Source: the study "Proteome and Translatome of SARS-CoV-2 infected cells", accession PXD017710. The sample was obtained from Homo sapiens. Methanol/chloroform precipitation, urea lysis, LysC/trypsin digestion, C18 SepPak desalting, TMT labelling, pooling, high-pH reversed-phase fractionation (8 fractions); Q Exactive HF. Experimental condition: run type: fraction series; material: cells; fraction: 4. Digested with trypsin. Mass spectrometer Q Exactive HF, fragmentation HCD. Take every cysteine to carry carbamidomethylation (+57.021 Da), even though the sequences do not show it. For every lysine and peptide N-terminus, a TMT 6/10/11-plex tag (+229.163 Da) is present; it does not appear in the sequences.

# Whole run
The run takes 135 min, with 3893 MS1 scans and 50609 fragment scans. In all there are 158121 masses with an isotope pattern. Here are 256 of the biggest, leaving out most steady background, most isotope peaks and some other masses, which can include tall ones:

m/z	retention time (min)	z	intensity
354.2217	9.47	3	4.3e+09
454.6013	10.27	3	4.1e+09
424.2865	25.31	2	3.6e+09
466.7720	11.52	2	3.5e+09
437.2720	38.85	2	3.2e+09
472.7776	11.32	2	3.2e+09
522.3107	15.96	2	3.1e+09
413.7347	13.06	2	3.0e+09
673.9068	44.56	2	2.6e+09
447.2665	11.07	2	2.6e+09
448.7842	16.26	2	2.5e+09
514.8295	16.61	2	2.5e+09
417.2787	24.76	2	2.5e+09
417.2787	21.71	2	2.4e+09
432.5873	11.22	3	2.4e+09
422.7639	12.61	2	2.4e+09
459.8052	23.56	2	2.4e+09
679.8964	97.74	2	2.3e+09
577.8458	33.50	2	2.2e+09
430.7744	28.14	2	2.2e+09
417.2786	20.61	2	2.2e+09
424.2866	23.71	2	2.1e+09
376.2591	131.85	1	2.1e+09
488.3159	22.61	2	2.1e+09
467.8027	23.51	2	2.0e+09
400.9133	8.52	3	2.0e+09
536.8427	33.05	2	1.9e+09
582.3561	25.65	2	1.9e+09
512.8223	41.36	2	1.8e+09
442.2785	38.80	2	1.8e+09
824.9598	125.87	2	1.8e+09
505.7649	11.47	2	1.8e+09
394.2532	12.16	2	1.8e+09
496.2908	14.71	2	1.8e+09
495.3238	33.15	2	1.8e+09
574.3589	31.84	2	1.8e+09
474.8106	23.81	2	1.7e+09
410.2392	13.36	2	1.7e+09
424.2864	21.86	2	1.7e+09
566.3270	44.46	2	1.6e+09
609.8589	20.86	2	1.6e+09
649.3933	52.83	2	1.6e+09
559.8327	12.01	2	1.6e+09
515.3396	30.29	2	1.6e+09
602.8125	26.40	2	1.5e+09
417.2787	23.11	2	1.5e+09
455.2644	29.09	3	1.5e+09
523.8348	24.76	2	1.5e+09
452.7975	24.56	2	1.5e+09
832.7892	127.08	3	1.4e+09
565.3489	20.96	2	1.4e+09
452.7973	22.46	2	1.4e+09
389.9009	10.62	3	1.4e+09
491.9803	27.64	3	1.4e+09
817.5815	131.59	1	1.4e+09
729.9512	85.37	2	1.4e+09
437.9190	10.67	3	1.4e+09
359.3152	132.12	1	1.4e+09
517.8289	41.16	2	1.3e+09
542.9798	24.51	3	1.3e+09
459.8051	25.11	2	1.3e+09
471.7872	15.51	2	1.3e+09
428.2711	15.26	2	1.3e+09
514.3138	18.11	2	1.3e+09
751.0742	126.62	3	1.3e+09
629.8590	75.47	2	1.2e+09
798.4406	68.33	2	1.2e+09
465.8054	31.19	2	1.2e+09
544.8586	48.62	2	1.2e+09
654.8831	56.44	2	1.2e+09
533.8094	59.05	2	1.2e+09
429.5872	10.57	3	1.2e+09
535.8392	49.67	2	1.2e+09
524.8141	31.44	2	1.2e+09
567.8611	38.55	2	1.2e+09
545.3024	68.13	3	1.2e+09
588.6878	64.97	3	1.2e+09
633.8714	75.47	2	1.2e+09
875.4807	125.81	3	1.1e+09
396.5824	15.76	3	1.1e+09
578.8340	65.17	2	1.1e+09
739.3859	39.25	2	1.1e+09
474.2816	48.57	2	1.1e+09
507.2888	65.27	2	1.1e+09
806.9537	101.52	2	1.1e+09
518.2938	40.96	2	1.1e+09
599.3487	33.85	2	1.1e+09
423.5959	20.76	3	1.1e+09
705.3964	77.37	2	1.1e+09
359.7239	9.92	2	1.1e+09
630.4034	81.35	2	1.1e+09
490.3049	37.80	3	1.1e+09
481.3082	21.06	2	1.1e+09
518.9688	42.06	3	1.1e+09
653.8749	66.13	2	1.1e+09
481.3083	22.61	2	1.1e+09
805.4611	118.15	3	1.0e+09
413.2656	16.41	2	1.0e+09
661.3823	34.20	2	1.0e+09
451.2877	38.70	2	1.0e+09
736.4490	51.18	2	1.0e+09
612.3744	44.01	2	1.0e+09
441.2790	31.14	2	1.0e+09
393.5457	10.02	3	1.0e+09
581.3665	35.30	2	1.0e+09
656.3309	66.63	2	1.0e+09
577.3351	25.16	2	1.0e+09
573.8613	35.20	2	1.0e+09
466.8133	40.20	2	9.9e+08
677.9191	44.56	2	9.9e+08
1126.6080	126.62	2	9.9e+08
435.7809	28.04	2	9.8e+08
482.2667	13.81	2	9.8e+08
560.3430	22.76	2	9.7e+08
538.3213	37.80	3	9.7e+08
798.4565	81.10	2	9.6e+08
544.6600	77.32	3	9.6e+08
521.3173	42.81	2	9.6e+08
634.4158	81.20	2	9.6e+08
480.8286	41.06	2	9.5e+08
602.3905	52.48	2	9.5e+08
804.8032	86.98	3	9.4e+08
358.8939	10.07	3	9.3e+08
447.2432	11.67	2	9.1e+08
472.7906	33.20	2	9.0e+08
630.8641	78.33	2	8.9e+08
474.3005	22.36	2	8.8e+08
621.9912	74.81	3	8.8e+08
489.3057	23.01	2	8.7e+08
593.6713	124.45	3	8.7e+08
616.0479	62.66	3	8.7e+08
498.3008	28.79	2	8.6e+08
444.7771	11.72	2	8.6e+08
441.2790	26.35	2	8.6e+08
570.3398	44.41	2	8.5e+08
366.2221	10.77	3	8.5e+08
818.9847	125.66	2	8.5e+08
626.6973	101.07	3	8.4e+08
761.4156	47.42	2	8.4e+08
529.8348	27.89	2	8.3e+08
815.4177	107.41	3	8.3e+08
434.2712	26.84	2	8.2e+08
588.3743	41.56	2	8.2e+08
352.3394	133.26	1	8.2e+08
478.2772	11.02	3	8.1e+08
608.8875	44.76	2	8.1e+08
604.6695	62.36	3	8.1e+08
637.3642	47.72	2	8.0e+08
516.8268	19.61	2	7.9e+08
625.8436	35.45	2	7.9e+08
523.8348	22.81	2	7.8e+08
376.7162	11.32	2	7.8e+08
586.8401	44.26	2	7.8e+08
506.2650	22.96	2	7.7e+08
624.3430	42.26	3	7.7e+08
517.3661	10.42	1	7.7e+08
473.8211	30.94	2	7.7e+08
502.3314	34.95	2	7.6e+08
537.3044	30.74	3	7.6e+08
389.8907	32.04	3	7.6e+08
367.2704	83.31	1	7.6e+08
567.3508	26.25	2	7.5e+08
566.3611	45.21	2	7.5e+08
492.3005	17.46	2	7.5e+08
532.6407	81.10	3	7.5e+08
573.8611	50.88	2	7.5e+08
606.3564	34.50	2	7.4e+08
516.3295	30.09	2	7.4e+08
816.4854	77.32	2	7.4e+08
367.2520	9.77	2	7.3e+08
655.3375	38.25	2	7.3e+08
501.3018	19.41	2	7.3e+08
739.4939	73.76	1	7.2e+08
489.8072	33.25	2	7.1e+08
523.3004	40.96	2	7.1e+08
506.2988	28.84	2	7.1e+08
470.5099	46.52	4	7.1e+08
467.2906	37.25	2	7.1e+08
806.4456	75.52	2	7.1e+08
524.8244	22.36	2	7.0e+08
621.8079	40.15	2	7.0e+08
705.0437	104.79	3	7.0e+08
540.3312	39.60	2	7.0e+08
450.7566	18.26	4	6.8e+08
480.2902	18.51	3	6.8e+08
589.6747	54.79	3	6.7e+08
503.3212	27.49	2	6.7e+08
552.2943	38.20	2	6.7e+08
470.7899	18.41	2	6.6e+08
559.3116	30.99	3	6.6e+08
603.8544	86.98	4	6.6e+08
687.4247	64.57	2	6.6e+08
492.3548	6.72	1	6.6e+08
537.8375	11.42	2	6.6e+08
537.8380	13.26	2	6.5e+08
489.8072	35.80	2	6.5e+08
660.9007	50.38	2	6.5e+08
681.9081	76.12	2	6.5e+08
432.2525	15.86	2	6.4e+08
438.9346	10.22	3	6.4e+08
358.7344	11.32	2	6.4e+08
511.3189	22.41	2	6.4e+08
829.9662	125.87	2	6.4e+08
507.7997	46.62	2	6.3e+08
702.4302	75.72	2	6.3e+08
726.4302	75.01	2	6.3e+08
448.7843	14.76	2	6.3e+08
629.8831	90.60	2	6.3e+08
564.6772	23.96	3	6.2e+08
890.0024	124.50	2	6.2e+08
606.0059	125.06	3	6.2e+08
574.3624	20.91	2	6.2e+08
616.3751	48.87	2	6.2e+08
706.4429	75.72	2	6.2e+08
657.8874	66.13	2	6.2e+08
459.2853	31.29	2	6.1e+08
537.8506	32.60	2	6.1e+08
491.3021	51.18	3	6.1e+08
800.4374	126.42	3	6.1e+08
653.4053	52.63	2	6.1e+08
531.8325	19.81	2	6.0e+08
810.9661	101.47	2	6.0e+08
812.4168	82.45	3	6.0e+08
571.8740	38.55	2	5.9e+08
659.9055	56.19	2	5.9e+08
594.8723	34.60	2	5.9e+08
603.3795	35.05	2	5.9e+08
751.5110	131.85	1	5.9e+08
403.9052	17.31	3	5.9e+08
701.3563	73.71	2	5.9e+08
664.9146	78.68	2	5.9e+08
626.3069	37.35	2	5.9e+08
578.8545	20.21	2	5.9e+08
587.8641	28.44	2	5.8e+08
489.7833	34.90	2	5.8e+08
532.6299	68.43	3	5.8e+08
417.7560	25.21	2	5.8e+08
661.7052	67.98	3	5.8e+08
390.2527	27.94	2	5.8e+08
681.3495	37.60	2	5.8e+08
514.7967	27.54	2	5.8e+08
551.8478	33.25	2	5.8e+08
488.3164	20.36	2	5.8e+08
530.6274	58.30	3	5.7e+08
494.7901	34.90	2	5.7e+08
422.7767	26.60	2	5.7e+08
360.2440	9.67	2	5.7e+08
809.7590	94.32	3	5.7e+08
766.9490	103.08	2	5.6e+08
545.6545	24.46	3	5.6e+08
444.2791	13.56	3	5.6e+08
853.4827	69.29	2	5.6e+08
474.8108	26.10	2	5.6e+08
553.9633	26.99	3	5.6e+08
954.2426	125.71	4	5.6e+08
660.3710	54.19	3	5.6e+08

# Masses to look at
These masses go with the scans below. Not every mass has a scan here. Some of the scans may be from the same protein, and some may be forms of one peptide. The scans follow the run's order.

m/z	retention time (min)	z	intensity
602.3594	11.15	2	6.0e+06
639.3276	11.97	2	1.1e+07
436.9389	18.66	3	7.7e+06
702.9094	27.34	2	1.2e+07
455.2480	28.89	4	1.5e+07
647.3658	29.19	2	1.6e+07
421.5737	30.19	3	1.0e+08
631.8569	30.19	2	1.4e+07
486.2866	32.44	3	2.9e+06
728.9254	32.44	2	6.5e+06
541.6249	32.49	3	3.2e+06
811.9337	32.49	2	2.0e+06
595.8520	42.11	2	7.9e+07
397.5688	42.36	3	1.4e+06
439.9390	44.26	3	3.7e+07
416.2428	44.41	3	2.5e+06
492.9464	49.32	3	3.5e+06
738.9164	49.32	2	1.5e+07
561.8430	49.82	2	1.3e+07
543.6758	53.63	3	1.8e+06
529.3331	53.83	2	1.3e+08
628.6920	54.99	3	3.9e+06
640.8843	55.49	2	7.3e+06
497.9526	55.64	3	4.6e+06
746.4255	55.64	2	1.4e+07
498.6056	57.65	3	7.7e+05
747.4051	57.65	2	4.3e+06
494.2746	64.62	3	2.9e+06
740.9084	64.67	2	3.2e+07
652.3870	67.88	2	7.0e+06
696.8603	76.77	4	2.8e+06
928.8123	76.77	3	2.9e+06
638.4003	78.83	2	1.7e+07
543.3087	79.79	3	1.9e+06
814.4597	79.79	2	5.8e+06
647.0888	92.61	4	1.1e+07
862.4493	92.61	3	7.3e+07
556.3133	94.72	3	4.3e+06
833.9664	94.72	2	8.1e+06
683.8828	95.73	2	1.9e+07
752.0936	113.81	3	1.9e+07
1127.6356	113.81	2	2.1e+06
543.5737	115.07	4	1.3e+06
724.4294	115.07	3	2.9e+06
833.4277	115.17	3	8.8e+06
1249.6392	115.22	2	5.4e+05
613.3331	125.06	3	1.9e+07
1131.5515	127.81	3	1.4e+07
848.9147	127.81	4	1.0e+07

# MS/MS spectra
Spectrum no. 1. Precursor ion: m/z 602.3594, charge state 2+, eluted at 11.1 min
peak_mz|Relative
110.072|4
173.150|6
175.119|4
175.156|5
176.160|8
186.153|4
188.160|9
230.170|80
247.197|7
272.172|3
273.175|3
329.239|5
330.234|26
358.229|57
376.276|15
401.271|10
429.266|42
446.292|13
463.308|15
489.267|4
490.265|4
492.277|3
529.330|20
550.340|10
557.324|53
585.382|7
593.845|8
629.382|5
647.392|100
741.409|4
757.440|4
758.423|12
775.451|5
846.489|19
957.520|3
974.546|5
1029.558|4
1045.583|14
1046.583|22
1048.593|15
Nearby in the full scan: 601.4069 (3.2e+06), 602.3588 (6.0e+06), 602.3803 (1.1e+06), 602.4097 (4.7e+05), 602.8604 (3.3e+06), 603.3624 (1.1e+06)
Ions assigned:
376.276	y1
463.308	y2
550.340	y3
647.392	y4
775.451	y5
846.489	y6
358.229	b1
429.266	b2
557.324	b3
741.409	b5
629.382	y4-H2O
757.440	y5-H2O
758.423	y5-NH3
330.234	a1
401.271	a2
529.330	a3
593.845	precursor-NH3^2
230.170	cleaved tag
Putative peptide: QAQPSSK - 99%
From: Protein LSM14 homolog B (LSM14B, Q9BX40)

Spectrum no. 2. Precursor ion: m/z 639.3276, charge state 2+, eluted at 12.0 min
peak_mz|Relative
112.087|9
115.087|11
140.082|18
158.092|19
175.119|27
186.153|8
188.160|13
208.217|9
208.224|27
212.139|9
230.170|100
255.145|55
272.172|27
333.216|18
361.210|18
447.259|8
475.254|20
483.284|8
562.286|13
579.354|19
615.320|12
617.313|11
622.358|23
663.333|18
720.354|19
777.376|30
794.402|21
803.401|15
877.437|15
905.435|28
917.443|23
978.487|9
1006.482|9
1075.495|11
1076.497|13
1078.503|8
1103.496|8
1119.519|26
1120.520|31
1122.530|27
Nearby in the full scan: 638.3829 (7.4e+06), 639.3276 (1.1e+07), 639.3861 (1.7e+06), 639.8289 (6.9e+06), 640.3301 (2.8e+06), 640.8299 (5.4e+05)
Ions assigned:
175.119	y1
272.172	y2
615.320	y6
803.401	y8
917.443	y9
361.210	b1
475.254	b2
562.286	b3
663.333	b4
720.354	b5
777.376	b6
905.435	b7
1006.482	b8
158.092	y1-NH3
255.145	y2-NH3
333.216	a1
447.259	a2
877.437	a7
978.487	a8
112.087	Imm-R-NH3
230.170	cleaved tag
Putative peptide: MNSTGGQTPR - 99%
From: Protein IWS1 homolog (IWS1, Q96ST2)

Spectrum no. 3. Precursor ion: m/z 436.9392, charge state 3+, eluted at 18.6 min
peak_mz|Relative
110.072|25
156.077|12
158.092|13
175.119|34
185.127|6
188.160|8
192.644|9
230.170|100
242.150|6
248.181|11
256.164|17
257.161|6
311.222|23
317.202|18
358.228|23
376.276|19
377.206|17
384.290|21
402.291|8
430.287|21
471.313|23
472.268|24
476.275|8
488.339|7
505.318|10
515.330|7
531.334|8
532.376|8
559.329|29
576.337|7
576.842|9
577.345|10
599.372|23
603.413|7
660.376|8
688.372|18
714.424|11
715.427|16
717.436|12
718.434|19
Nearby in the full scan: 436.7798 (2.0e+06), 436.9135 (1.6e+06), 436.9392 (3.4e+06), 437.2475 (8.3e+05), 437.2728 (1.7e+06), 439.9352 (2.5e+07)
Ions assigned:
376.276	y1
532.376	y2
603.413	y3
317.202	b1
430.287	b2
559.329	b3
402.291	a2
531.334	a3
230.170	cleaved tag
Putative peptide: SIEFARK - 99%
From: Retinoblastoma-binding protein 5 (RBBP5, Q15291)

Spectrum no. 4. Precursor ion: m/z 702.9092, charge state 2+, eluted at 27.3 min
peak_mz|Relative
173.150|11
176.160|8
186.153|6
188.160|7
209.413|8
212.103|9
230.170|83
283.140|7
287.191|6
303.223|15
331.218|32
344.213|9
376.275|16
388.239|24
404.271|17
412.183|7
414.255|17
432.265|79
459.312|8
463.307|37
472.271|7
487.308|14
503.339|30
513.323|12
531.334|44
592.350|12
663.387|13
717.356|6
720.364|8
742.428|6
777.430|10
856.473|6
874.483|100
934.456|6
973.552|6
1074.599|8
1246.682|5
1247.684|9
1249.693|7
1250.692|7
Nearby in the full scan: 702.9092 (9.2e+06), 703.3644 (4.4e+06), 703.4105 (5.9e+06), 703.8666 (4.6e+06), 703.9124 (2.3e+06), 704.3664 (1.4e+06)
Ions assigned:
376.275	y1
463.307	y2
592.350	y3
663.387	y4
777.430	y5
874.483	y6
973.552	y7
1074.599	y8
331.218	b1
432.265	b2
531.334	b3
742.428	b5
856.473	y6-H2O
414.255	b2-H2O
513.323	b3-H2O
303.223	a1
404.271	a2
503.339	a3
212.103	PN internal
283.140	PNA internal
412.183	PNAE internal
230.170	cleaved tag
Putative peptide: TTVPNAESK - 99%
From: THO complex subunit 2 (THOC2, Q8NI27)

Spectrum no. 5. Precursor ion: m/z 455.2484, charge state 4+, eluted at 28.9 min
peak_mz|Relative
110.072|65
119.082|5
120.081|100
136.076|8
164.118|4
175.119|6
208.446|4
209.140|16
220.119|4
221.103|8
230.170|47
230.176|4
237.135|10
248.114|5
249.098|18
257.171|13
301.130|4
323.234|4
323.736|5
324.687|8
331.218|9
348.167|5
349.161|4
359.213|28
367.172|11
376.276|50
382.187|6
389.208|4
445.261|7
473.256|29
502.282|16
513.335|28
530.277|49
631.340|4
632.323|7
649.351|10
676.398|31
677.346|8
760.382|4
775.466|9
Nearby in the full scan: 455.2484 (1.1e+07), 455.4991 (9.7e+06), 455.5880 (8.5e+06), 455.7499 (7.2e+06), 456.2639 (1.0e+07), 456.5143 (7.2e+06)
Ions assigned:
376.276	y1
513.335	y2
257.171	y2^2
676.398	y3
775.466	y4
359.213	b1
473.256	b2
530.277	b3
677.346	b4
760.382	b5-H2O
331.218	a1
445.261	a2
502.282	a3
649.351	a4
209.140	HV-CO internal
237.135	HV internal
301.130	YH internal
349.161	TQH-H2O internal
367.172	TQH internal
110.072	Imm-H
120.081	Imm-F
136.076	Imm-Y
230.170	cleaved tag
Putative peptide: ENGFTQHVYHK - 99%
From: La-related protein 1 (LARP1, Q6PKG0)

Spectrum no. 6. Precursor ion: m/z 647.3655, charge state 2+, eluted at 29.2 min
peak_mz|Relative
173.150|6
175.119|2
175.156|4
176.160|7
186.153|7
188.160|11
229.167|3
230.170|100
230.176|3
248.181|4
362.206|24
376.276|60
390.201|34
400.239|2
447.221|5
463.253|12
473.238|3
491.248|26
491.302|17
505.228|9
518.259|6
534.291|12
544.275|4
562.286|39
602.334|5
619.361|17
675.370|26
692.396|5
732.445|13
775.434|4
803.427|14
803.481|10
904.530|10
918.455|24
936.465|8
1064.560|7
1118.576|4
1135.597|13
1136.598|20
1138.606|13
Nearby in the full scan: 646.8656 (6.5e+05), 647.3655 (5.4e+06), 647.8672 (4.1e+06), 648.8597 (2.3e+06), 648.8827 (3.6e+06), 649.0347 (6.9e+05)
Ions assigned:
376.276	y1
491.302	y2
619.361	y3
732.445	y4
803.481	y5
904.530	y6
390.201	b1
491.248	b2
562.286	b3
675.370	b4
803.427	b5
918.455	b6
602.334	y3-NH3
473.238	b2-H2O
544.275	b3-H2O
362.206	a1
463.253	a2
534.291	a3
775.434	a5
230.170	cleaved tag
Putative peptide: CTALQDK - 99%
From: THO complex subunit 2 (THOC2, Q8NI27)

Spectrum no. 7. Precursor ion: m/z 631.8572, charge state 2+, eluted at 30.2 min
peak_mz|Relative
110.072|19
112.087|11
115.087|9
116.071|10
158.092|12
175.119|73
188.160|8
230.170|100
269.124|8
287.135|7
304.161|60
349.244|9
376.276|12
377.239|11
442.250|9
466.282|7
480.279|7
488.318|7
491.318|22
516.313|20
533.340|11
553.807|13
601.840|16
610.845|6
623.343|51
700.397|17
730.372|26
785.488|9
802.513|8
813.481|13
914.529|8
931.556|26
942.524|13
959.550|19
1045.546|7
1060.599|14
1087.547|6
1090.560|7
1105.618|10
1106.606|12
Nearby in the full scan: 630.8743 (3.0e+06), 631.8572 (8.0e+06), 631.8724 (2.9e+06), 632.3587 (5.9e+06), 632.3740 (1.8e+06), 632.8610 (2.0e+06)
Ions assigned:
175.119	y1
304.161	y2
730.372	y6
377.239	b1
533.340	b2
959.550	b6
480.279	b6^2
158.092	y1-NH3
287.135	y2-NH3
516.313	b2-NH3
700.397	b4-NH3
813.481	b5-NH3
942.524	b6-NH3
349.244	a1
931.556	a6
623.343	precursor-NH3^2
112.087	Imm-R-NH3
230.170	cleaved tag
Putative peptide: FRPSLEER - 95%
From: Catenin alpha-1 (CTNNA1, P35221) (or a close relative)

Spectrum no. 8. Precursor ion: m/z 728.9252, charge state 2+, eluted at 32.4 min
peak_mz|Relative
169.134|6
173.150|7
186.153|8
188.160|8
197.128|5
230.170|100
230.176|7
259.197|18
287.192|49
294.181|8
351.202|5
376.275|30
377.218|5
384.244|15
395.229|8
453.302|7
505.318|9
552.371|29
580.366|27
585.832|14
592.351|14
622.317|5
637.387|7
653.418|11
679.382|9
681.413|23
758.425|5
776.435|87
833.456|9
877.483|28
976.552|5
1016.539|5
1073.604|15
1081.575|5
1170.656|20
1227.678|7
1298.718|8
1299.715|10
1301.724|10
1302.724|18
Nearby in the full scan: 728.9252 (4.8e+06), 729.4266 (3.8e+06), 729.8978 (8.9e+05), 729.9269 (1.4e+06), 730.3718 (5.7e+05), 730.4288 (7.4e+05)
Ions assigned:
376.275	y1
505.318	y2
592.351	y3
679.382	y4
776.435	y5
877.483	y6
976.552	y7
1073.604	y8
1170.656	y9
585.832	y9^2
287.192	b1
384.244	b2
580.366	b4
681.413	b5
1081.575	b9
758.425	y5-H2O
259.197	a1
453.302	a3
552.371	a4
653.418	a5
169.134	PV-CO internal
197.128	PV internal
294.181	PPV internal
395.229	PPVT internal
230.170	cleaved tag
Putative peptide: GPPVTPSSEK - 99%
From: CLIP-associating protein 1 (CLASP1, Q7Z460)

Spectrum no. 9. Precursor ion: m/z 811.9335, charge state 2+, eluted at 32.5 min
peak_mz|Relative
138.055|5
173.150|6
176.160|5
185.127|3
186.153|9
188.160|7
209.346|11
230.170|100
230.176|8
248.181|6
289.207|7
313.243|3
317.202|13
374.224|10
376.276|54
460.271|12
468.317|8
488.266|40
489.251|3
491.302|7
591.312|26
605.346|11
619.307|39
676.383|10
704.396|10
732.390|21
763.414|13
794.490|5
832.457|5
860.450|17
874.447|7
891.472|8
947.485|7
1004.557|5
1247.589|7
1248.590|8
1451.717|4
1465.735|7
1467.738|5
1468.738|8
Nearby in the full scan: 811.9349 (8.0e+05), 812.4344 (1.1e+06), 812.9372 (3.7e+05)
Ions assigned:
376.276	y1
491.302	y2
605.346	y3
676.383	y4
763.414	y5
891.472	y6
1004.557	y7
317.202	b1
374.224	b2
488.266	b3
619.307	b4
732.390	b5
860.450	b6
947.485	b7
1247.589	b10
874.447	y6-NH3
289.207	a1
460.271	a3
591.312	a4
704.396	a5
832.457	a6
230.170	cleaved tag
1248.590	b10 isotope
Putative peptide: SGNMIQSANDK - 99%
From: CLIP-associating protein 1 (CLASP1, Q7Z460)

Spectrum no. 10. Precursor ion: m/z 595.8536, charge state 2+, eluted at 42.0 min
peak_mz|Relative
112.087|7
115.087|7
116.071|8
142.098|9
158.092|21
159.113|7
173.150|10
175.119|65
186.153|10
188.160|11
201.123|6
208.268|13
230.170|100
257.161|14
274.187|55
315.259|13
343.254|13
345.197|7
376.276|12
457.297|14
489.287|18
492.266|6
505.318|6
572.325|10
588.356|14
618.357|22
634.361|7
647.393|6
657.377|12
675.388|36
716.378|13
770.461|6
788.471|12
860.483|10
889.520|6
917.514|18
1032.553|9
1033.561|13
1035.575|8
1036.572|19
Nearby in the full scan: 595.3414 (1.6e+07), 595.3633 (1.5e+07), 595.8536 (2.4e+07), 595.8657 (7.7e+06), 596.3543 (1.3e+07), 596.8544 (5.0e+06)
Ions assigned:
175.119	y1
274.187	y2
860.483	y8
489.287	b3
588.356	b4
675.388	b5
788.471	b6
917.514	b7
158.092	y1-NH3
257.161	y2-NH3
657.377	b5-H2O
770.461	b6-H2O
647.393	a5
889.520	a7
201.123	TV internal
112.087	Imm-R-NH3
230.170	cleaved tag
Putative peptide: TGTVSLEVR - 99%
From: Fatty acid synthase (FASN, P49327)

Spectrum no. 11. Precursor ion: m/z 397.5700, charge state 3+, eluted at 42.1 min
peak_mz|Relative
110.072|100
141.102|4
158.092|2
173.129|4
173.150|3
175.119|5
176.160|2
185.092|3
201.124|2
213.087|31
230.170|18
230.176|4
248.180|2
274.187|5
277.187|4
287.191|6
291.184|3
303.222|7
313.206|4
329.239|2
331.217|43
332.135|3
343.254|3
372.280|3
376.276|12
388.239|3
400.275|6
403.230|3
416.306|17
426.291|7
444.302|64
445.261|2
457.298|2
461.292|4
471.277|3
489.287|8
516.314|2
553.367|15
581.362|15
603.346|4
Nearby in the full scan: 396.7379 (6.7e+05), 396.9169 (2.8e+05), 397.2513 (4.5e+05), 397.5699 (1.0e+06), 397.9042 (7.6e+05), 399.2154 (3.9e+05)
Same neutral mass as scan 10, in a different charge state and at about the same time. The peaks in common include scan 10's b3, y1 and y2.
Ions assigned:
175.119	y1
274.187	y2
403.230	y3
516.314	y4
603.346	y5
331.217	b1
388.239	b2
489.287	b3
158.092	y1-NH3
471.277	b3-H2O
303.222	a1
461.292	a3
230.170	cleaved tag
Putative peptide: TGTVSLEVR - 99%
From: Fatty acid synthase (FASN, P49327)

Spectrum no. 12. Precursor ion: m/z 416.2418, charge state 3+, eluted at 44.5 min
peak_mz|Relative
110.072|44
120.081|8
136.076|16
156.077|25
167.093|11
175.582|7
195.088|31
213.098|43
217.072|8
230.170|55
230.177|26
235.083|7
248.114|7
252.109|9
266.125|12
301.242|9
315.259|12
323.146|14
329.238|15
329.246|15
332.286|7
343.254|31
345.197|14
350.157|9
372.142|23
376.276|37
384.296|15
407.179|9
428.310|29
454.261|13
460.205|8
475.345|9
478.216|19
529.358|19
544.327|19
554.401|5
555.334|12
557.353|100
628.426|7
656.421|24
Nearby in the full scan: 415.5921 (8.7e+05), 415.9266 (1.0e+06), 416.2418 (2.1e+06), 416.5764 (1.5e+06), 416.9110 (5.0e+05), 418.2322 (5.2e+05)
Ions assigned:
156.077	y1
213.098	y2
350.157	y3
175.582	y3^2
407.179	y4
478.216	y5
329.238	b1
428.310	b2
557.353	b3
656.421	b4
195.088	y2-H2O
301.242	a1
529.358	a3
628.426	a4
252.109	GHG internal
266.125	AGH internal
323.146	AGHG internal
110.072	Imm-H
230.170	cleaved tag
Putative peptide: VVEVLAGHGH - 99%
From: Fatty acid synthase (FASN, P49327)

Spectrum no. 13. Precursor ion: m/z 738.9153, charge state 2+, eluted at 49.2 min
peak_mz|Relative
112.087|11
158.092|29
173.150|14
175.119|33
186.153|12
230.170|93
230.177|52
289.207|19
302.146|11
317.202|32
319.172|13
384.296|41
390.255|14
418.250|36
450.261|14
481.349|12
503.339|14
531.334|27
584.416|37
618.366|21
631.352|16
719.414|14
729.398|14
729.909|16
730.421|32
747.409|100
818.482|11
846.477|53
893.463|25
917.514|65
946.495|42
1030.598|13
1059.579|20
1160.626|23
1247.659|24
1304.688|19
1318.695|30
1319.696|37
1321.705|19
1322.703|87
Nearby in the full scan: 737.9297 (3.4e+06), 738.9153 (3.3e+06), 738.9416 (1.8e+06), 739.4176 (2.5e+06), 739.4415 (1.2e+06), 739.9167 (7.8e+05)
Ions assigned:
175.119	y1
319.172	y3
631.352	y6
730.421	y7
946.495	y9
1059.579	y10
1160.626	y11
317.202	b1
418.250	b2
531.334	b3
618.366	b4
747.409	b5
846.477	b6
917.514	b7
1030.598	b8
158.092	y1-NH3
302.146	y3-NH3
729.398	b5-H2O
289.207	a1
390.255	a2
503.339	a3
719.414	a5
818.482	a6
729.909	precursor-H2O^2
112.087	Imm-R-NH3
230.170	cleaved tag
Putative peptide: STISEVALQSGR - 99%
From: Heme A synthase COX15 (COX15, Q7KZN9)

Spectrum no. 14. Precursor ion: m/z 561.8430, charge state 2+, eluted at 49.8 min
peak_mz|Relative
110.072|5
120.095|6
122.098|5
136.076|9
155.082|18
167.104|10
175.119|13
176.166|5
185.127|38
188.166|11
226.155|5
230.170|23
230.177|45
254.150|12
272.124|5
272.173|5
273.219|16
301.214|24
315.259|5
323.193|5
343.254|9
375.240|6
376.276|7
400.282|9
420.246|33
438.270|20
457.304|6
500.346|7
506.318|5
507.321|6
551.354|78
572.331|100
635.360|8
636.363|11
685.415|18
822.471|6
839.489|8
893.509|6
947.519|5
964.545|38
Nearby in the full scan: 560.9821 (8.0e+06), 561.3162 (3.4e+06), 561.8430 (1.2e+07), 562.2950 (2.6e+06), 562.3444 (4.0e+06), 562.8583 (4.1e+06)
Ions assigned: no assignments
Putative peptide: unknown

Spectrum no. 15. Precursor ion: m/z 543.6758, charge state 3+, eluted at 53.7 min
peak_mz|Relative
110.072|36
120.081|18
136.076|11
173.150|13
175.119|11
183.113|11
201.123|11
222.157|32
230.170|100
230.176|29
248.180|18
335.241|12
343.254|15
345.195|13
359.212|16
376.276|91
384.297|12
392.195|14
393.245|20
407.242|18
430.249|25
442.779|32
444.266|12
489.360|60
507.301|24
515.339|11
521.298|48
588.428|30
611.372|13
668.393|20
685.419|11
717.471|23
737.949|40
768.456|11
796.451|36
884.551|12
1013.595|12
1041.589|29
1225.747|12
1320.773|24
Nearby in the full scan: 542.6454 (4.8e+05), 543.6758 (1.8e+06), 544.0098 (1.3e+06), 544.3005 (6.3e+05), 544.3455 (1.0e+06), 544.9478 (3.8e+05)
Ions assigned:
376.276	y1
489.360	y2
588.428	y3
717.471	y4
343.254	b1
685.419	b4
407.242	b5^2
1041.589	b7
521.298	b7^2
611.372	b3-NH3
668.393	b4-NH3
796.451	b5-NH3
1013.595	a7
230.170	cleaved tag
Putative peptide: IREGQVEVLK - 99%
From: Caveolae-associated protein 1 (CAVIN1, Q6NZI2)

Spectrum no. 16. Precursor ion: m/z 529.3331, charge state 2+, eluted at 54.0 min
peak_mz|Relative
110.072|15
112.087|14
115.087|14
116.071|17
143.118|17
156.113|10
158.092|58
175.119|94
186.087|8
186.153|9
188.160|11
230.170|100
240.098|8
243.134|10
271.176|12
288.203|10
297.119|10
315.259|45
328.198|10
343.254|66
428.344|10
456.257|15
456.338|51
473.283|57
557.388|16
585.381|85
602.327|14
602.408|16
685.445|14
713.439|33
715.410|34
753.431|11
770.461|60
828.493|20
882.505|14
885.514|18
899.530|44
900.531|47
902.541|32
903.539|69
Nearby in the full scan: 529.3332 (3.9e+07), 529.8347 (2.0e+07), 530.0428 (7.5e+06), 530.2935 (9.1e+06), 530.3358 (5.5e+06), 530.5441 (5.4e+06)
Ions assigned:
175.119	y1
288.203	y2
473.283	y4
602.327	y5
715.410	y6
343.254	b1
456.338	b2
585.381	b3
713.439	b4
770.461	b5
158.092	y1-NH3
271.176	y2-NH3
328.198	y3-NH3
456.257	y4-NH3
753.431	b5-NH3
315.259	a1
428.344	a2
557.388	a3
685.445	a4
186.087	QG internal
243.134	LE internal
112.087	Imm-R-NH3
230.170	cleaved tag
Putative peptide: LLEQGLR - 65%; alternatively LLEQGIR - 35%
The I/L forms fit the peaks equally well.
From: Fatty acid synthase (FASN, P49327) (or a close relative)

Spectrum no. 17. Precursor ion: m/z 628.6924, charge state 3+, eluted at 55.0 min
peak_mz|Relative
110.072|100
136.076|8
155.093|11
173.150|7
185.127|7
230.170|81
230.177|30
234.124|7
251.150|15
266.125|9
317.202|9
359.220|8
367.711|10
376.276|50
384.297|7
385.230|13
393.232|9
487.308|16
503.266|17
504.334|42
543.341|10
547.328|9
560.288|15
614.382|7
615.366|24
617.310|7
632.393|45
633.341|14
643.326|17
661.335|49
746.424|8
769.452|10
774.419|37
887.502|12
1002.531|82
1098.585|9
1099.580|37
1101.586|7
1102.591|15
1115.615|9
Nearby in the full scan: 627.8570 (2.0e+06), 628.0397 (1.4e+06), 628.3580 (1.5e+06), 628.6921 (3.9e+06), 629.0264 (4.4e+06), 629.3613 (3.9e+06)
Ions assigned:
376.276	y1
504.334	y2
632.393	y3
769.452	y4
385.230	y4^2
317.202	b1
503.266	b3
560.288	b4
661.335	b5
774.419	b6
887.502	b7
1002.531	b8
1115.615	b9
487.308	y2-NH3
614.382	y3-H2O
615.366	y3-NH3
643.326	b5-H2O
633.341	a5
746.424	a6
251.150	LH internal
266.125	HQ internal
110.072	Imm-H
230.170	cleaved tag
Putative peptide: SGEGTLLDLHQQK - 99%
From: Centrosomal protein of 131 kDa (CEP131, Q9UPN4)

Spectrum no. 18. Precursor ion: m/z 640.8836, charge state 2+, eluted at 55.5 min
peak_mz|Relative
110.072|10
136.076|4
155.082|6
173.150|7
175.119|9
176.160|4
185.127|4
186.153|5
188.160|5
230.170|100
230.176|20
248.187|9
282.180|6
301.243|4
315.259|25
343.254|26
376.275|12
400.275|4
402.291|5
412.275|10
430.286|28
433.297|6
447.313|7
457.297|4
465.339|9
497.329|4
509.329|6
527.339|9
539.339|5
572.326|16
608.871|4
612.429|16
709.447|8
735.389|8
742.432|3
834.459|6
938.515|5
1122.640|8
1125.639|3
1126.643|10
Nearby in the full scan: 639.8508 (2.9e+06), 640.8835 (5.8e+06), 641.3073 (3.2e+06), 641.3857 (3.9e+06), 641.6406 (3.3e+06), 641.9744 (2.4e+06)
Ions assigned:
376.275	y1
433.297	y2
938.515	y6
343.254	b1
457.297	b2
315.259	a1
136.076	Imm-Y
230.170	cleaved tag
Putative peptide: INEYVGK - 80%
From: Hamartin (TSC1, Q92574), if the peptide is right

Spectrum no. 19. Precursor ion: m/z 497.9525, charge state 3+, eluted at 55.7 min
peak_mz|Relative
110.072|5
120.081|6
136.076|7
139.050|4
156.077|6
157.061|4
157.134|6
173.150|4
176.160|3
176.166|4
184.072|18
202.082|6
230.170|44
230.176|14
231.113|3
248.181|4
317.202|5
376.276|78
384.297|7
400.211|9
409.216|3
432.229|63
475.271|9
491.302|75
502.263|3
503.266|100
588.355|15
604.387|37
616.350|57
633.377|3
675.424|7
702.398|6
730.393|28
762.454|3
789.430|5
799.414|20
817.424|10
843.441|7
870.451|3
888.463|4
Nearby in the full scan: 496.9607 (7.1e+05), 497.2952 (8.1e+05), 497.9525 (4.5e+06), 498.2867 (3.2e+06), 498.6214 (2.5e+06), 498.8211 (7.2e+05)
Ions assigned:
376.276	y1
491.302	y2
604.387	y3
675.424	y4
762.454	y5
317.202	b1
432.229	b2
503.266	b3
616.350	b4
730.393	b5
817.424	b6
888.463	b7
799.414	b6-H2O
870.451	b7-H2O
475.271	a3
588.355	a4
702.398	a5
789.430	a6
184.072	NS-H2O internal
202.082	NS internal
230.170	cleaved tag
Putative peptide: SDALNSAIDK - 99%
From: Catenin alpha-1 (CTNNA1, P35221)

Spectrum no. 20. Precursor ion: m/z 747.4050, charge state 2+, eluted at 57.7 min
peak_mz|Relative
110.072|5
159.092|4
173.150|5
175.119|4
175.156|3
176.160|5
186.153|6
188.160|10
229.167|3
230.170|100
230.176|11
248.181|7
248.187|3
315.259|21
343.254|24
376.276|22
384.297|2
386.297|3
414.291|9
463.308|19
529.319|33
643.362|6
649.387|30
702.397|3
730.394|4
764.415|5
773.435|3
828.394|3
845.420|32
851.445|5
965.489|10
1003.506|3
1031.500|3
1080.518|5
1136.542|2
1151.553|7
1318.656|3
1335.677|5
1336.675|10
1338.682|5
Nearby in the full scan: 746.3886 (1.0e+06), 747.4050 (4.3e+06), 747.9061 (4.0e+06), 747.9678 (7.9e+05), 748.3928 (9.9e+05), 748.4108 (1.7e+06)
Ions assigned:
376.276	y1
463.308	y2
649.387	y3
764.415	y4
851.445	y5
965.489	y6
1080.518	y7
1151.553	y8
343.254	b1
414.291	b2
529.319	b3
643.362	b4
730.394	b5
845.420	b6
1031.500	b7
828.394	b6-NH3
315.259	a1
386.297	a2
702.397	a5
1003.506	a7
159.092	Imm-W
230.170	cleaved tag
Putative peptide: LADNSDWSK - 99%
From: Adhesion G-protein coupled receptor G6 (ADGRG6, Q86SQ4)

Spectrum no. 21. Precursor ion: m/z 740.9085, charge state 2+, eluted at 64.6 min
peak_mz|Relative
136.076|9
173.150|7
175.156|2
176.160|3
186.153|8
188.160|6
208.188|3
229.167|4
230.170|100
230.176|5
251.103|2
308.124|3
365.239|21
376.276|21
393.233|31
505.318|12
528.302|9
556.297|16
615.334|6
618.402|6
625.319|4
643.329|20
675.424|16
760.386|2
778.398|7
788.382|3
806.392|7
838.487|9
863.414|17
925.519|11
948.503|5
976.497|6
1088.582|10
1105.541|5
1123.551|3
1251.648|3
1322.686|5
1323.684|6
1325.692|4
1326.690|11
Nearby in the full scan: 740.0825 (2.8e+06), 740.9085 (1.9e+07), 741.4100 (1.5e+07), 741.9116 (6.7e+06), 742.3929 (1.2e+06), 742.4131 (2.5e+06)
Ions assigned:
376.276	y1
505.318	y2
618.402	y3
675.424	y4
838.487	y5
925.519	y6
1088.582	y7
393.233	b1
556.297	b2
643.329	b3
806.392	b4
863.414	b5
976.497	b6
1105.541	b7
625.319	b3-H2O
788.382	b4-H2O
365.239	a1
528.302	a2
615.334	a3
778.398	a4
948.503	a6
251.103	YS internal
308.124	SYG internal
136.076	Imm-Y
230.170	cleaved tag
Putative peptide: YYSYGLEK - 99%
From: La-related protein 1 (LARP1, Q6PKG0)

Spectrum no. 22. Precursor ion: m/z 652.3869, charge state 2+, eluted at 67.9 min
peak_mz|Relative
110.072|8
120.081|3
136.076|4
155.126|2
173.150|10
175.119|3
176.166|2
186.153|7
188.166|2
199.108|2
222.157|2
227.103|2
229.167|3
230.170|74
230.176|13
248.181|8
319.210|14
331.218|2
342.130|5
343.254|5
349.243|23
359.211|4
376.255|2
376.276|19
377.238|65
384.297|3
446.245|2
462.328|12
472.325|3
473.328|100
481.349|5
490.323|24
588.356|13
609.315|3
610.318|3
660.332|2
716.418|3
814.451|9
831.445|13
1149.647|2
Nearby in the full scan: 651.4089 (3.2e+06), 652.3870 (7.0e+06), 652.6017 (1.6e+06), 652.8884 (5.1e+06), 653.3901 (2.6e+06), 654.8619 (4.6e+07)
Ions assigned:
376.276	y1
473.328	y2
588.356	y3
814.451	y5
377.238	b1
490.323	b2
716.418	b4
831.445	b5
349.243	a1
462.328	a2
199.108	PE-CO internal
227.103	PE internal
342.130	PED internal
120.081	Imm-F
230.170	cleaved tag
Putative peptide: FIPEDPK - 99%
From: Adhesion G protein-coupled receptor E5 (ADGRE5, P48960)

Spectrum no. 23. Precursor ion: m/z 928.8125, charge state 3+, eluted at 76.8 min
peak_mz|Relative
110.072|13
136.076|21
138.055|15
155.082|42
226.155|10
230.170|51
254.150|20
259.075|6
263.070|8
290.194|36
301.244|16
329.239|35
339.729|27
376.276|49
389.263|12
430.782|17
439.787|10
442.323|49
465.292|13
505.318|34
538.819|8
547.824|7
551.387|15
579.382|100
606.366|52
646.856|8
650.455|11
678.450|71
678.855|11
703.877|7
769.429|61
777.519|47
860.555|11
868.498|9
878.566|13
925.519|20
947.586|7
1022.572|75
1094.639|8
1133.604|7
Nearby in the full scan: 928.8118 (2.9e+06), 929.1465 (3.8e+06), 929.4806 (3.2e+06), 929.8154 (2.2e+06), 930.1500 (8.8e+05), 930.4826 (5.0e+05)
Ions assigned:
376.276	y1
505.318	y2
606.366	y3
769.429	y4
868.498	y5
925.519	y6
1022.572	y7
329.239	b1
442.323	b2
579.382	b3
290.194	b3^2
678.450	b4
339.729	b4^2
777.519	b5
389.263	b5^2
878.566	b6
439.787	b6^2
1094.639	b8
547.824	b8^2
678.855	b10^2
1133.604	y8-H2O
860.555	b6-H2O
430.782	b6-H2O^2
947.586	b7-H2O
538.819	b8-H2O^2
301.244	a1
551.387	a3
650.455	a4
155.082	PG internal
254.150	PGV internal
263.070	M(ox)D internal
110.072	Imm-H
136.076	Imm-Y
230.170	cleaved tag
Putative peptide: VIHVVTSEM(ox)DNYEPGVYTEK - 99%
From: Catenin alpha-1 (CTNNA1, P35221)

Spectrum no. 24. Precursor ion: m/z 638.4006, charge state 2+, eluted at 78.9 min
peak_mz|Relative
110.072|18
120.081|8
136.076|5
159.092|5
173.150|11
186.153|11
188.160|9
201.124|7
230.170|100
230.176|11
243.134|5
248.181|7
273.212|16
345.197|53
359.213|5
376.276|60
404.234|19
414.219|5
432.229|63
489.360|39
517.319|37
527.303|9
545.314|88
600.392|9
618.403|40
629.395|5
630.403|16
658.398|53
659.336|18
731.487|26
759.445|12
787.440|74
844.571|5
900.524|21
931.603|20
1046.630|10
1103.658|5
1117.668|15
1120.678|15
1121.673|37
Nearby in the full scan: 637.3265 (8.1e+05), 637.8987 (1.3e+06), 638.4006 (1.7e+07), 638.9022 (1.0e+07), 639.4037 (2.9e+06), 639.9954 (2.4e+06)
Ions assigned:
376.276	y1
489.360	y2
618.403	y3
731.487	y4
844.571	y5
931.603	y6
345.197	b1
432.229	b2
545.314	b3
658.398	b4
787.440	b5
900.524	b6
600.392	y3-H2O
414.219	b2-H2O
527.303	b3-H2O
404.234	a2
517.319	a3
630.403	a4
759.445	a5
629.395	precursor-H2O^2
201.124	SL internal
243.134	IE internal
230.170	cleaved tag
Putative peptide: DSLIELK - 99%
From: THO complex subunit 2 (THOC2, Q8NI27)

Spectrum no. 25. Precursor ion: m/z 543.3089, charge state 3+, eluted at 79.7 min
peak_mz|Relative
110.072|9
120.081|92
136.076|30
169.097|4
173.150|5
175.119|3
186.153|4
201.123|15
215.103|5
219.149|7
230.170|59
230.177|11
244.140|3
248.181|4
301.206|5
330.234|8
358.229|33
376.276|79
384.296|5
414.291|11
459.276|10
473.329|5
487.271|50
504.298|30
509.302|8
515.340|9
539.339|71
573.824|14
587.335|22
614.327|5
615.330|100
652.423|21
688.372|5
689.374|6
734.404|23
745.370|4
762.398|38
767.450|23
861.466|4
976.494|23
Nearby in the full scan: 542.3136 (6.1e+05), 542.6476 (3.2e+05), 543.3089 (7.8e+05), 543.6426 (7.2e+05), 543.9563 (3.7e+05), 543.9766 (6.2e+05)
Ions assigned:
376.276	y1
539.339	y2
652.423	y3
767.450	y4
358.229	b1
487.271	b2
615.330	b3
762.398	b4
861.466	b5
976.494	b6
745.370	b4-NH3
330.234	a1
459.276	a2
587.335	a3
734.404	a4
215.103	VD internal
120.081	Imm-F
136.076	Imm-Y
230.170	cleaved tag
Putative peptide: QEQFVDLYK - 99%
From: Endoplasmic reticulum transmembrane helix translocase (ATP13A1, Q9HD20)

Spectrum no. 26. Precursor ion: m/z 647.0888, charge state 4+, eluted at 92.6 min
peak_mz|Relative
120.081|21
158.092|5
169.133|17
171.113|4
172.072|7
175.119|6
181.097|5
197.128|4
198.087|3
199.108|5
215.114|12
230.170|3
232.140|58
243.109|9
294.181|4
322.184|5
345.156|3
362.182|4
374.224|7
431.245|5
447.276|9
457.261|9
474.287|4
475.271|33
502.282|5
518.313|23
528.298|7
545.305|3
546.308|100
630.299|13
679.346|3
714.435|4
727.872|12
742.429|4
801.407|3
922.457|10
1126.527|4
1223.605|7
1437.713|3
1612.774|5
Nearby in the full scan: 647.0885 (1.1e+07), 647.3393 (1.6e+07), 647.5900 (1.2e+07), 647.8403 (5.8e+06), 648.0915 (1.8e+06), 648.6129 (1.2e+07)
Ions assigned:
175.119	y1
232.140	y2
630.299	y5
679.346	y11^2
727.872	y12^2
801.407	y13^2
922.457	y17^2
374.224	b2
475.271	b3
546.308	b4
742.429	b6
158.092	y1-NH3
215.114	y2-NH3
1126.527	y9-NH3
1437.713	y12-NH3
457.261	b3-H2O
528.298	b4-H2O
447.276	a3
518.313	a4
714.435	a6
169.133	PV-CO internal
171.113	PT-CO internal
172.072	GGG internal
181.097	PT-H2O internal
197.128	PV internal
199.108	PT internal
243.109	GGGA internal
120.081	Imm-F
230.170	cleaved tag
Putative peptide: GSTAPVGGGAFPTIVEREPWDGR - 90%
From: Protein disulfide-isomerase A6 (PDIA6, Q15084)

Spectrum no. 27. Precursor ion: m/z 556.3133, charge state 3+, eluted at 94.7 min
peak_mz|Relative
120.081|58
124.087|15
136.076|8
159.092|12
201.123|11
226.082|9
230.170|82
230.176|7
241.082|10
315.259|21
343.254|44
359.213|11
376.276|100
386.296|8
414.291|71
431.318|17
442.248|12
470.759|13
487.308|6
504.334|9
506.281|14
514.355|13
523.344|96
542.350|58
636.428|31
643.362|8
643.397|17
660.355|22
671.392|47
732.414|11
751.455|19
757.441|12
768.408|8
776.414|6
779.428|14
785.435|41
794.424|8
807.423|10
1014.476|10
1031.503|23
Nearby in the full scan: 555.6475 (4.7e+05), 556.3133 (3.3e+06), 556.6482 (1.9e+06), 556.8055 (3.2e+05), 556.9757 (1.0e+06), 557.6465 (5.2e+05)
Ions assigned:
376.276	y1
523.344	y2
636.428	y3
751.455	y4
343.254	b1
414.291	b2
542.350	b3
671.392	b4
785.435	b5
1031.503	b7
768.408	b5-NH3
1014.476	b7-NH3
315.259	a1
386.296	a2
514.355	a3
643.397	a4
757.441	a5
120.081	Imm-F
230.170	cleaved tag
Putative peptide: LAQENMDLFK - 99%
From: Catenin alpha-1 (CTNNA1, P35221)

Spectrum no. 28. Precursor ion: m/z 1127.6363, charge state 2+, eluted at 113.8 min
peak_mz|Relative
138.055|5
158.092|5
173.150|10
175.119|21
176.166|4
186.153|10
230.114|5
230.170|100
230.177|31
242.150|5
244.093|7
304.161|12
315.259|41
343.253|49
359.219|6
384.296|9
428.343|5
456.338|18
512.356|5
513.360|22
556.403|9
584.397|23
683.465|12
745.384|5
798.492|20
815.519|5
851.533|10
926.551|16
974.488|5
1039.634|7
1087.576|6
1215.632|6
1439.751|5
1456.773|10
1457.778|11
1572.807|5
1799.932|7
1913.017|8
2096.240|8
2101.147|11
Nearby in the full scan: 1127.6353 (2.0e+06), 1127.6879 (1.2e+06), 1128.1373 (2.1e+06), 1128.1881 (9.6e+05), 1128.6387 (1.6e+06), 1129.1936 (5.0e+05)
Ions assigned:
175.119	y1
304.161	y2
745.384	y6
974.488	y8
1087.576	y9
1215.632	y10
1456.773	y12
343.253	b1
456.338	b2
513.360	b3
584.397	b4
683.465	b5
798.492	b6
926.551	b7
1039.634	b8
158.092	y1-NH3
1439.751	y12-NH3
315.259	a1
428.343	a2
556.403	a4
230.114	TQ internal
242.150	QI internal
244.093	DQ internal
230.170	cleaved tag
1457.778	y12 isotope
Putative peptide: IIGAVDQIQLTQAQLEER - 99%
From: Caveolae-associated protein 1 (CAVIN1, Q6NZI2)

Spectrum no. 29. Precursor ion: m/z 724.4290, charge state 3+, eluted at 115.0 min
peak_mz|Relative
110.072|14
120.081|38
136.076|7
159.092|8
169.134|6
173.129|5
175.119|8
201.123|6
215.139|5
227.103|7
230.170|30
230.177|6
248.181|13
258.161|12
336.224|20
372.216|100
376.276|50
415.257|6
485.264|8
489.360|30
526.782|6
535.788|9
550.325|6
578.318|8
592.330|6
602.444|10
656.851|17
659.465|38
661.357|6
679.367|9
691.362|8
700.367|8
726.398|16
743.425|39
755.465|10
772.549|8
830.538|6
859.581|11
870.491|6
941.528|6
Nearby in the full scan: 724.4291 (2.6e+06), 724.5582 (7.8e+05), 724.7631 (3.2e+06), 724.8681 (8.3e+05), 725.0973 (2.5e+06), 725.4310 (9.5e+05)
Ions assigned:
376.276	y1
489.360	y2
602.444	y3
659.465	y4
772.549	y5
859.581	y6
258.161	b2^2
743.425	b4
372.216	b4^2
485.264	b6^2
535.788	b7^2
592.330	b8^2
656.851	b9^2
700.367	b10^2
726.398	b4-NH3
526.782	b7-H2O^2
691.362	b10-H2O^2
173.129	SL-CO internal
201.123	SL internal
215.139	TL internal
227.103	PE internal
230.170	cleaved tag
Putative peptide: ERLDPETLESLGLIK - 99%
From: THO complex subunit 2 (THOC2, Q8NI27)

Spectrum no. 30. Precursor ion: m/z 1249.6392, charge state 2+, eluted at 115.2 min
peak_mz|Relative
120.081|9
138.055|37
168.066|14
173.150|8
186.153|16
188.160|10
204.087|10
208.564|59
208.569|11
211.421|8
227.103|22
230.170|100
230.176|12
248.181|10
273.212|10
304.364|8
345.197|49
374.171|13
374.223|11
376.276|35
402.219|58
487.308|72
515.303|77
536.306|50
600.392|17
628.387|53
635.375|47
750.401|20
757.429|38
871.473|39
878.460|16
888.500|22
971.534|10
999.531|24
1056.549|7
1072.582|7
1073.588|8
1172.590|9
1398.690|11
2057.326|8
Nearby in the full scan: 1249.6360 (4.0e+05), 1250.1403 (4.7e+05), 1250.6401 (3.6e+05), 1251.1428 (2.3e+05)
Ions assigned:
376.276	y1
536.306	y2
635.375	y3
750.401	y4
878.460	y5
1172.590	y7
1398.690	y9
345.197	b1
402.219	b2
515.303	b3
628.387	b4
757.429	b5
871.473	b6
999.531	b7
374.223	a2
487.308	a3
600.392	a4
971.534	a7
227.103	PE internal
374.171	PEF internal
120.081	Imm-F
230.170	cleaved tag
Putative peptide: DGLLENQTPEFFQDVCK - 99%
From: Fatty acid synthase (FASN, P49327)

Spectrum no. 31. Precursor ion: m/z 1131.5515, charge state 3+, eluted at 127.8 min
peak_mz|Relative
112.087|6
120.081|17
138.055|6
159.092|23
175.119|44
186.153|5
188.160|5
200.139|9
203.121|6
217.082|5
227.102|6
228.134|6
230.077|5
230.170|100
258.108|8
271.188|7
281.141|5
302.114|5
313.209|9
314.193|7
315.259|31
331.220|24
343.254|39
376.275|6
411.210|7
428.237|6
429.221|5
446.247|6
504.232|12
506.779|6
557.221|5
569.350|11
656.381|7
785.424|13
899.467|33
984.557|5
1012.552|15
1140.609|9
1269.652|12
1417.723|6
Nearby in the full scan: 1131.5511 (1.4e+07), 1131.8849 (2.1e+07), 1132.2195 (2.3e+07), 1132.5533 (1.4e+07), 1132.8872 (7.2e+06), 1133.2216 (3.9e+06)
Ions assigned:
175.119	y1
331.220	y2
446.247	y3
281.141	y4^2
504.232	y8^2
343.254	b1
569.350	b3
656.381	b4
785.424	b5
899.467	b6
1012.552	b7
1140.609	b8
1269.652	b9
313.209	y2-H2O
314.193	y2-NH3
428.237	y3-H2O
429.221	y3-NH3
315.259	a1
984.557	a7
200.139	NL-CO internal
217.082	ES internal
227.102	PE internal
228.134	NL internal
230.077	DN internal
258.108	QE internal
302.114	WD internal
557.221	PESEN internal
112.087	Imm-R-NH3
120.081	Imm-F
159.092	Imm-W
230.170	cleaved tag
Putative peptide: LPESENLQEFWDNLIGGVDMVTDDDRR - 99%
From: Fatty acid synthase (FASN, P49327)

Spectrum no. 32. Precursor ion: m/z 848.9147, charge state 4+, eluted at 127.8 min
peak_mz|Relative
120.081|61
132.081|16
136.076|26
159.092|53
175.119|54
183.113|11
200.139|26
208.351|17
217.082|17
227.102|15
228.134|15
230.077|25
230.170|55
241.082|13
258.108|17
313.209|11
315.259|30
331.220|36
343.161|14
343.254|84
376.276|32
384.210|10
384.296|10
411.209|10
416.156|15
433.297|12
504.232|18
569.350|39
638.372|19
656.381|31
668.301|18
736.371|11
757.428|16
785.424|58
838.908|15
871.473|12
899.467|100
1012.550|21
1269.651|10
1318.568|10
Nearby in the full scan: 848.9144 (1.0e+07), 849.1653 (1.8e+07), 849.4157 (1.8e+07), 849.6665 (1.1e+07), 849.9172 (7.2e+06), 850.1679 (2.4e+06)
The same neutral mass as scan 31, at another charge and at about the same time. Shared peaks include scan 31's b4, b5, b6, b7, b9, y1, y2 and y8^2.
Ions assigned:
175.119	y1
331.220	y2
504.232	y8^2
668.301	y12^2
343.254	b1
569.350	b3
656.381	b4
785.424	b5
899.467	b6
1012.550	b7
1269.651	b9
313.209	y2-H2O
1318.568	y12-NH3
638.372	b4-H2O
315.259	a1
757.428	a5
871.473	a6
200.139	NL-CO internal
217.082	ES internal
227.102	PE internal
228.134	NL internal
230.077	DN internal
258.108	QE internal
343.161	DNL internal
416.156	WDN internal
120.081	Imm-F
159.092	Imm-W
230.170	cleaved tag
Putative peptide: LPESENLQEFWDNLIGGVDMVTDDDRR - 90%
From: Fatty acid synthase (FASN, P49327)

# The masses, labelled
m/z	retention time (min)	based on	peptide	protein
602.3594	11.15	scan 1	QAQPSSK	LSM14B
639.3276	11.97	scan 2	MNSTGGQTPR	IWS1
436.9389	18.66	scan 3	SIEFARK	RBBP5
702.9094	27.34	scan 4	TTVPNAESK	THOC2
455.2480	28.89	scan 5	ENGFTQHVYHK	LARP1
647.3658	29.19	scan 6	CTALQDK	THOC2
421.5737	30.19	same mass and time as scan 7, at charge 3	FRPSLEER	CTNNA1 (or a close relative)
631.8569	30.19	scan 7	FRPSLEER	CTNNA1 (or a close relative)
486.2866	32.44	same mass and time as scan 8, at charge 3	GPPVTPSSEK	CLASP1
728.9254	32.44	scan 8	GPPVTPSSEK	CLASP1
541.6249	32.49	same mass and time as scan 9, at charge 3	SGNMIQSANDK	CLASP1
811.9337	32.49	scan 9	SGNMIQSANDK	CLASP1
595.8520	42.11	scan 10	TGTVSLEVR	FASN
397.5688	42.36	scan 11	TGTVSLEVR	FASN
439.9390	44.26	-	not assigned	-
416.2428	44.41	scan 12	VVEVLAGHGH	FASN
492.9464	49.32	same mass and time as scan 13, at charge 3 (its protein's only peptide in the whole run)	STISEVALQSGR	COX15 (rests on one peptide)
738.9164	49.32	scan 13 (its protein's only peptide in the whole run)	STISEVALQSGR	COX15 (rests on one peptide)
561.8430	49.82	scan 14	not assigned	-
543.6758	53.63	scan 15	IREGQVEVLK	CAVIN1
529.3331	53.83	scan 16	LLEQGLR (I or L uncertain)	FASN (or a close relative)
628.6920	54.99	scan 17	SGEGTLLDLHQQK	CEP131
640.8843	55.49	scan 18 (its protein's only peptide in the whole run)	INEYVGK (uncertain)	TSC1, if the peptide is right (rests on one peptide)
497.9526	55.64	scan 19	SDALNSAIDK	CTNNA1
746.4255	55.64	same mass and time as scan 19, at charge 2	SDALNSAIDK	CTNNA1
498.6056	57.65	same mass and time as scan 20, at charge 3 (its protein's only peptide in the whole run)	LADNSDWSK	ADGRG6 (rests on one peptide)
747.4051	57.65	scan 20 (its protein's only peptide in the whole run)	LADNSDWSK	ADGRG6 (rests on one peptide)
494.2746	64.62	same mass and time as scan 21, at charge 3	YYSYGLEK	LARP1
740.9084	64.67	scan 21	YYSYGLEK	LARP1
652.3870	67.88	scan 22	FIPEDPK	ADGRE5
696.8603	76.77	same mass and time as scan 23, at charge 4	VIHVVTSEM(ox)DNYEPGVYTEK	CTNNA1
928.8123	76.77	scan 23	VIHVVTSEM(ox)DNYEPGVYTEK	CTNNA1
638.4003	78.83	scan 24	DSLIELK	THOC2
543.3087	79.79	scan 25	QEQFVDLYK	ATP13A1
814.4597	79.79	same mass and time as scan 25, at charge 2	QEQFVDLYK	ATP13A1
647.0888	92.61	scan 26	GSTAPVGGGAFPTIVEREPWDGR	PDIA6
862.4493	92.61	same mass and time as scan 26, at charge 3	GSTAPVGGGAFPTIVEREPWDGR	PDIA6
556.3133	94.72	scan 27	LAQENMDLFK	CTNNA1
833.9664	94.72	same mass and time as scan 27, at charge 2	LAQENMDLFK	CTNNA1
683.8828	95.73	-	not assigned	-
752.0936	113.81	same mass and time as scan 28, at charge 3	IIGAVDQIQLTQAQLEER	CAVIN1
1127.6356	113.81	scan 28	IIGAVDQIQLTQAQLEER	CAVIN1
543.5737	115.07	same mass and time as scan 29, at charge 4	ERLDPETLESLGLIK	THOC2
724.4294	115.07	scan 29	ERLDPETLESLGLIK	THOC2
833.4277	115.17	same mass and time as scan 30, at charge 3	DGLLENQTPEFFQDVCK	FASN
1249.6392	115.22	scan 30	DGLLENQTPEFFQDVCK	FASN
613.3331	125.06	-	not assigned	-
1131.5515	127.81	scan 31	LPESENLQEFWDNLIGGVDMVTDDDRR	FASN
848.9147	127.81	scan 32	LPESENLQEFWDNLIGGVDMVTDDDRR	FASN

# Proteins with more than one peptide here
- Scans 4, 6, 24 and 29: 4 peptides of THO complex subunit 2 (THOC2, Q8NI27). These scans cover residues 125-139, 931-937, 1344-1352 and 1426-1432 of its 1593 residues.
- Scans 5 and 21: 2 peptides of La-related protein 1 (LARP1, Q6PKG0). These scans cover residues 882-892 and 957-964 of its 1096 residues.
- Scans 7, 19, 23 and 27: 4 peptides of Catenin alpha-1 (CTNNA1, P35221). These scans cover residues 301-308, 361-370, 479-488 and 552-571 of its 906 residues. 1 of the peptides could also come from a close relative.
- Scans 8 and 9: 2 peptides of CLIP-associating protein 1 (CLASP1, Q7Z460). These scans cover residues 229-239 and 707-716 of its 1538 residues.
- Scans 10, 11, 12, 16, 30, 31 and 32: 5 peptides of Fatty acid synthase (FASN, P49327). These scans cover residues 13-39, 437-443, 928-936, 1242-1251 and 1977-1993 of its 2511 residues. 1 of the peptides could also come from a close relative.
- Scans 15 and 28: 2 peptides of Caveolae-associated protein 1 (CAVIN1, Q6NZI2). These scans cover residues 61-78 and 328-337 of its 390 residues.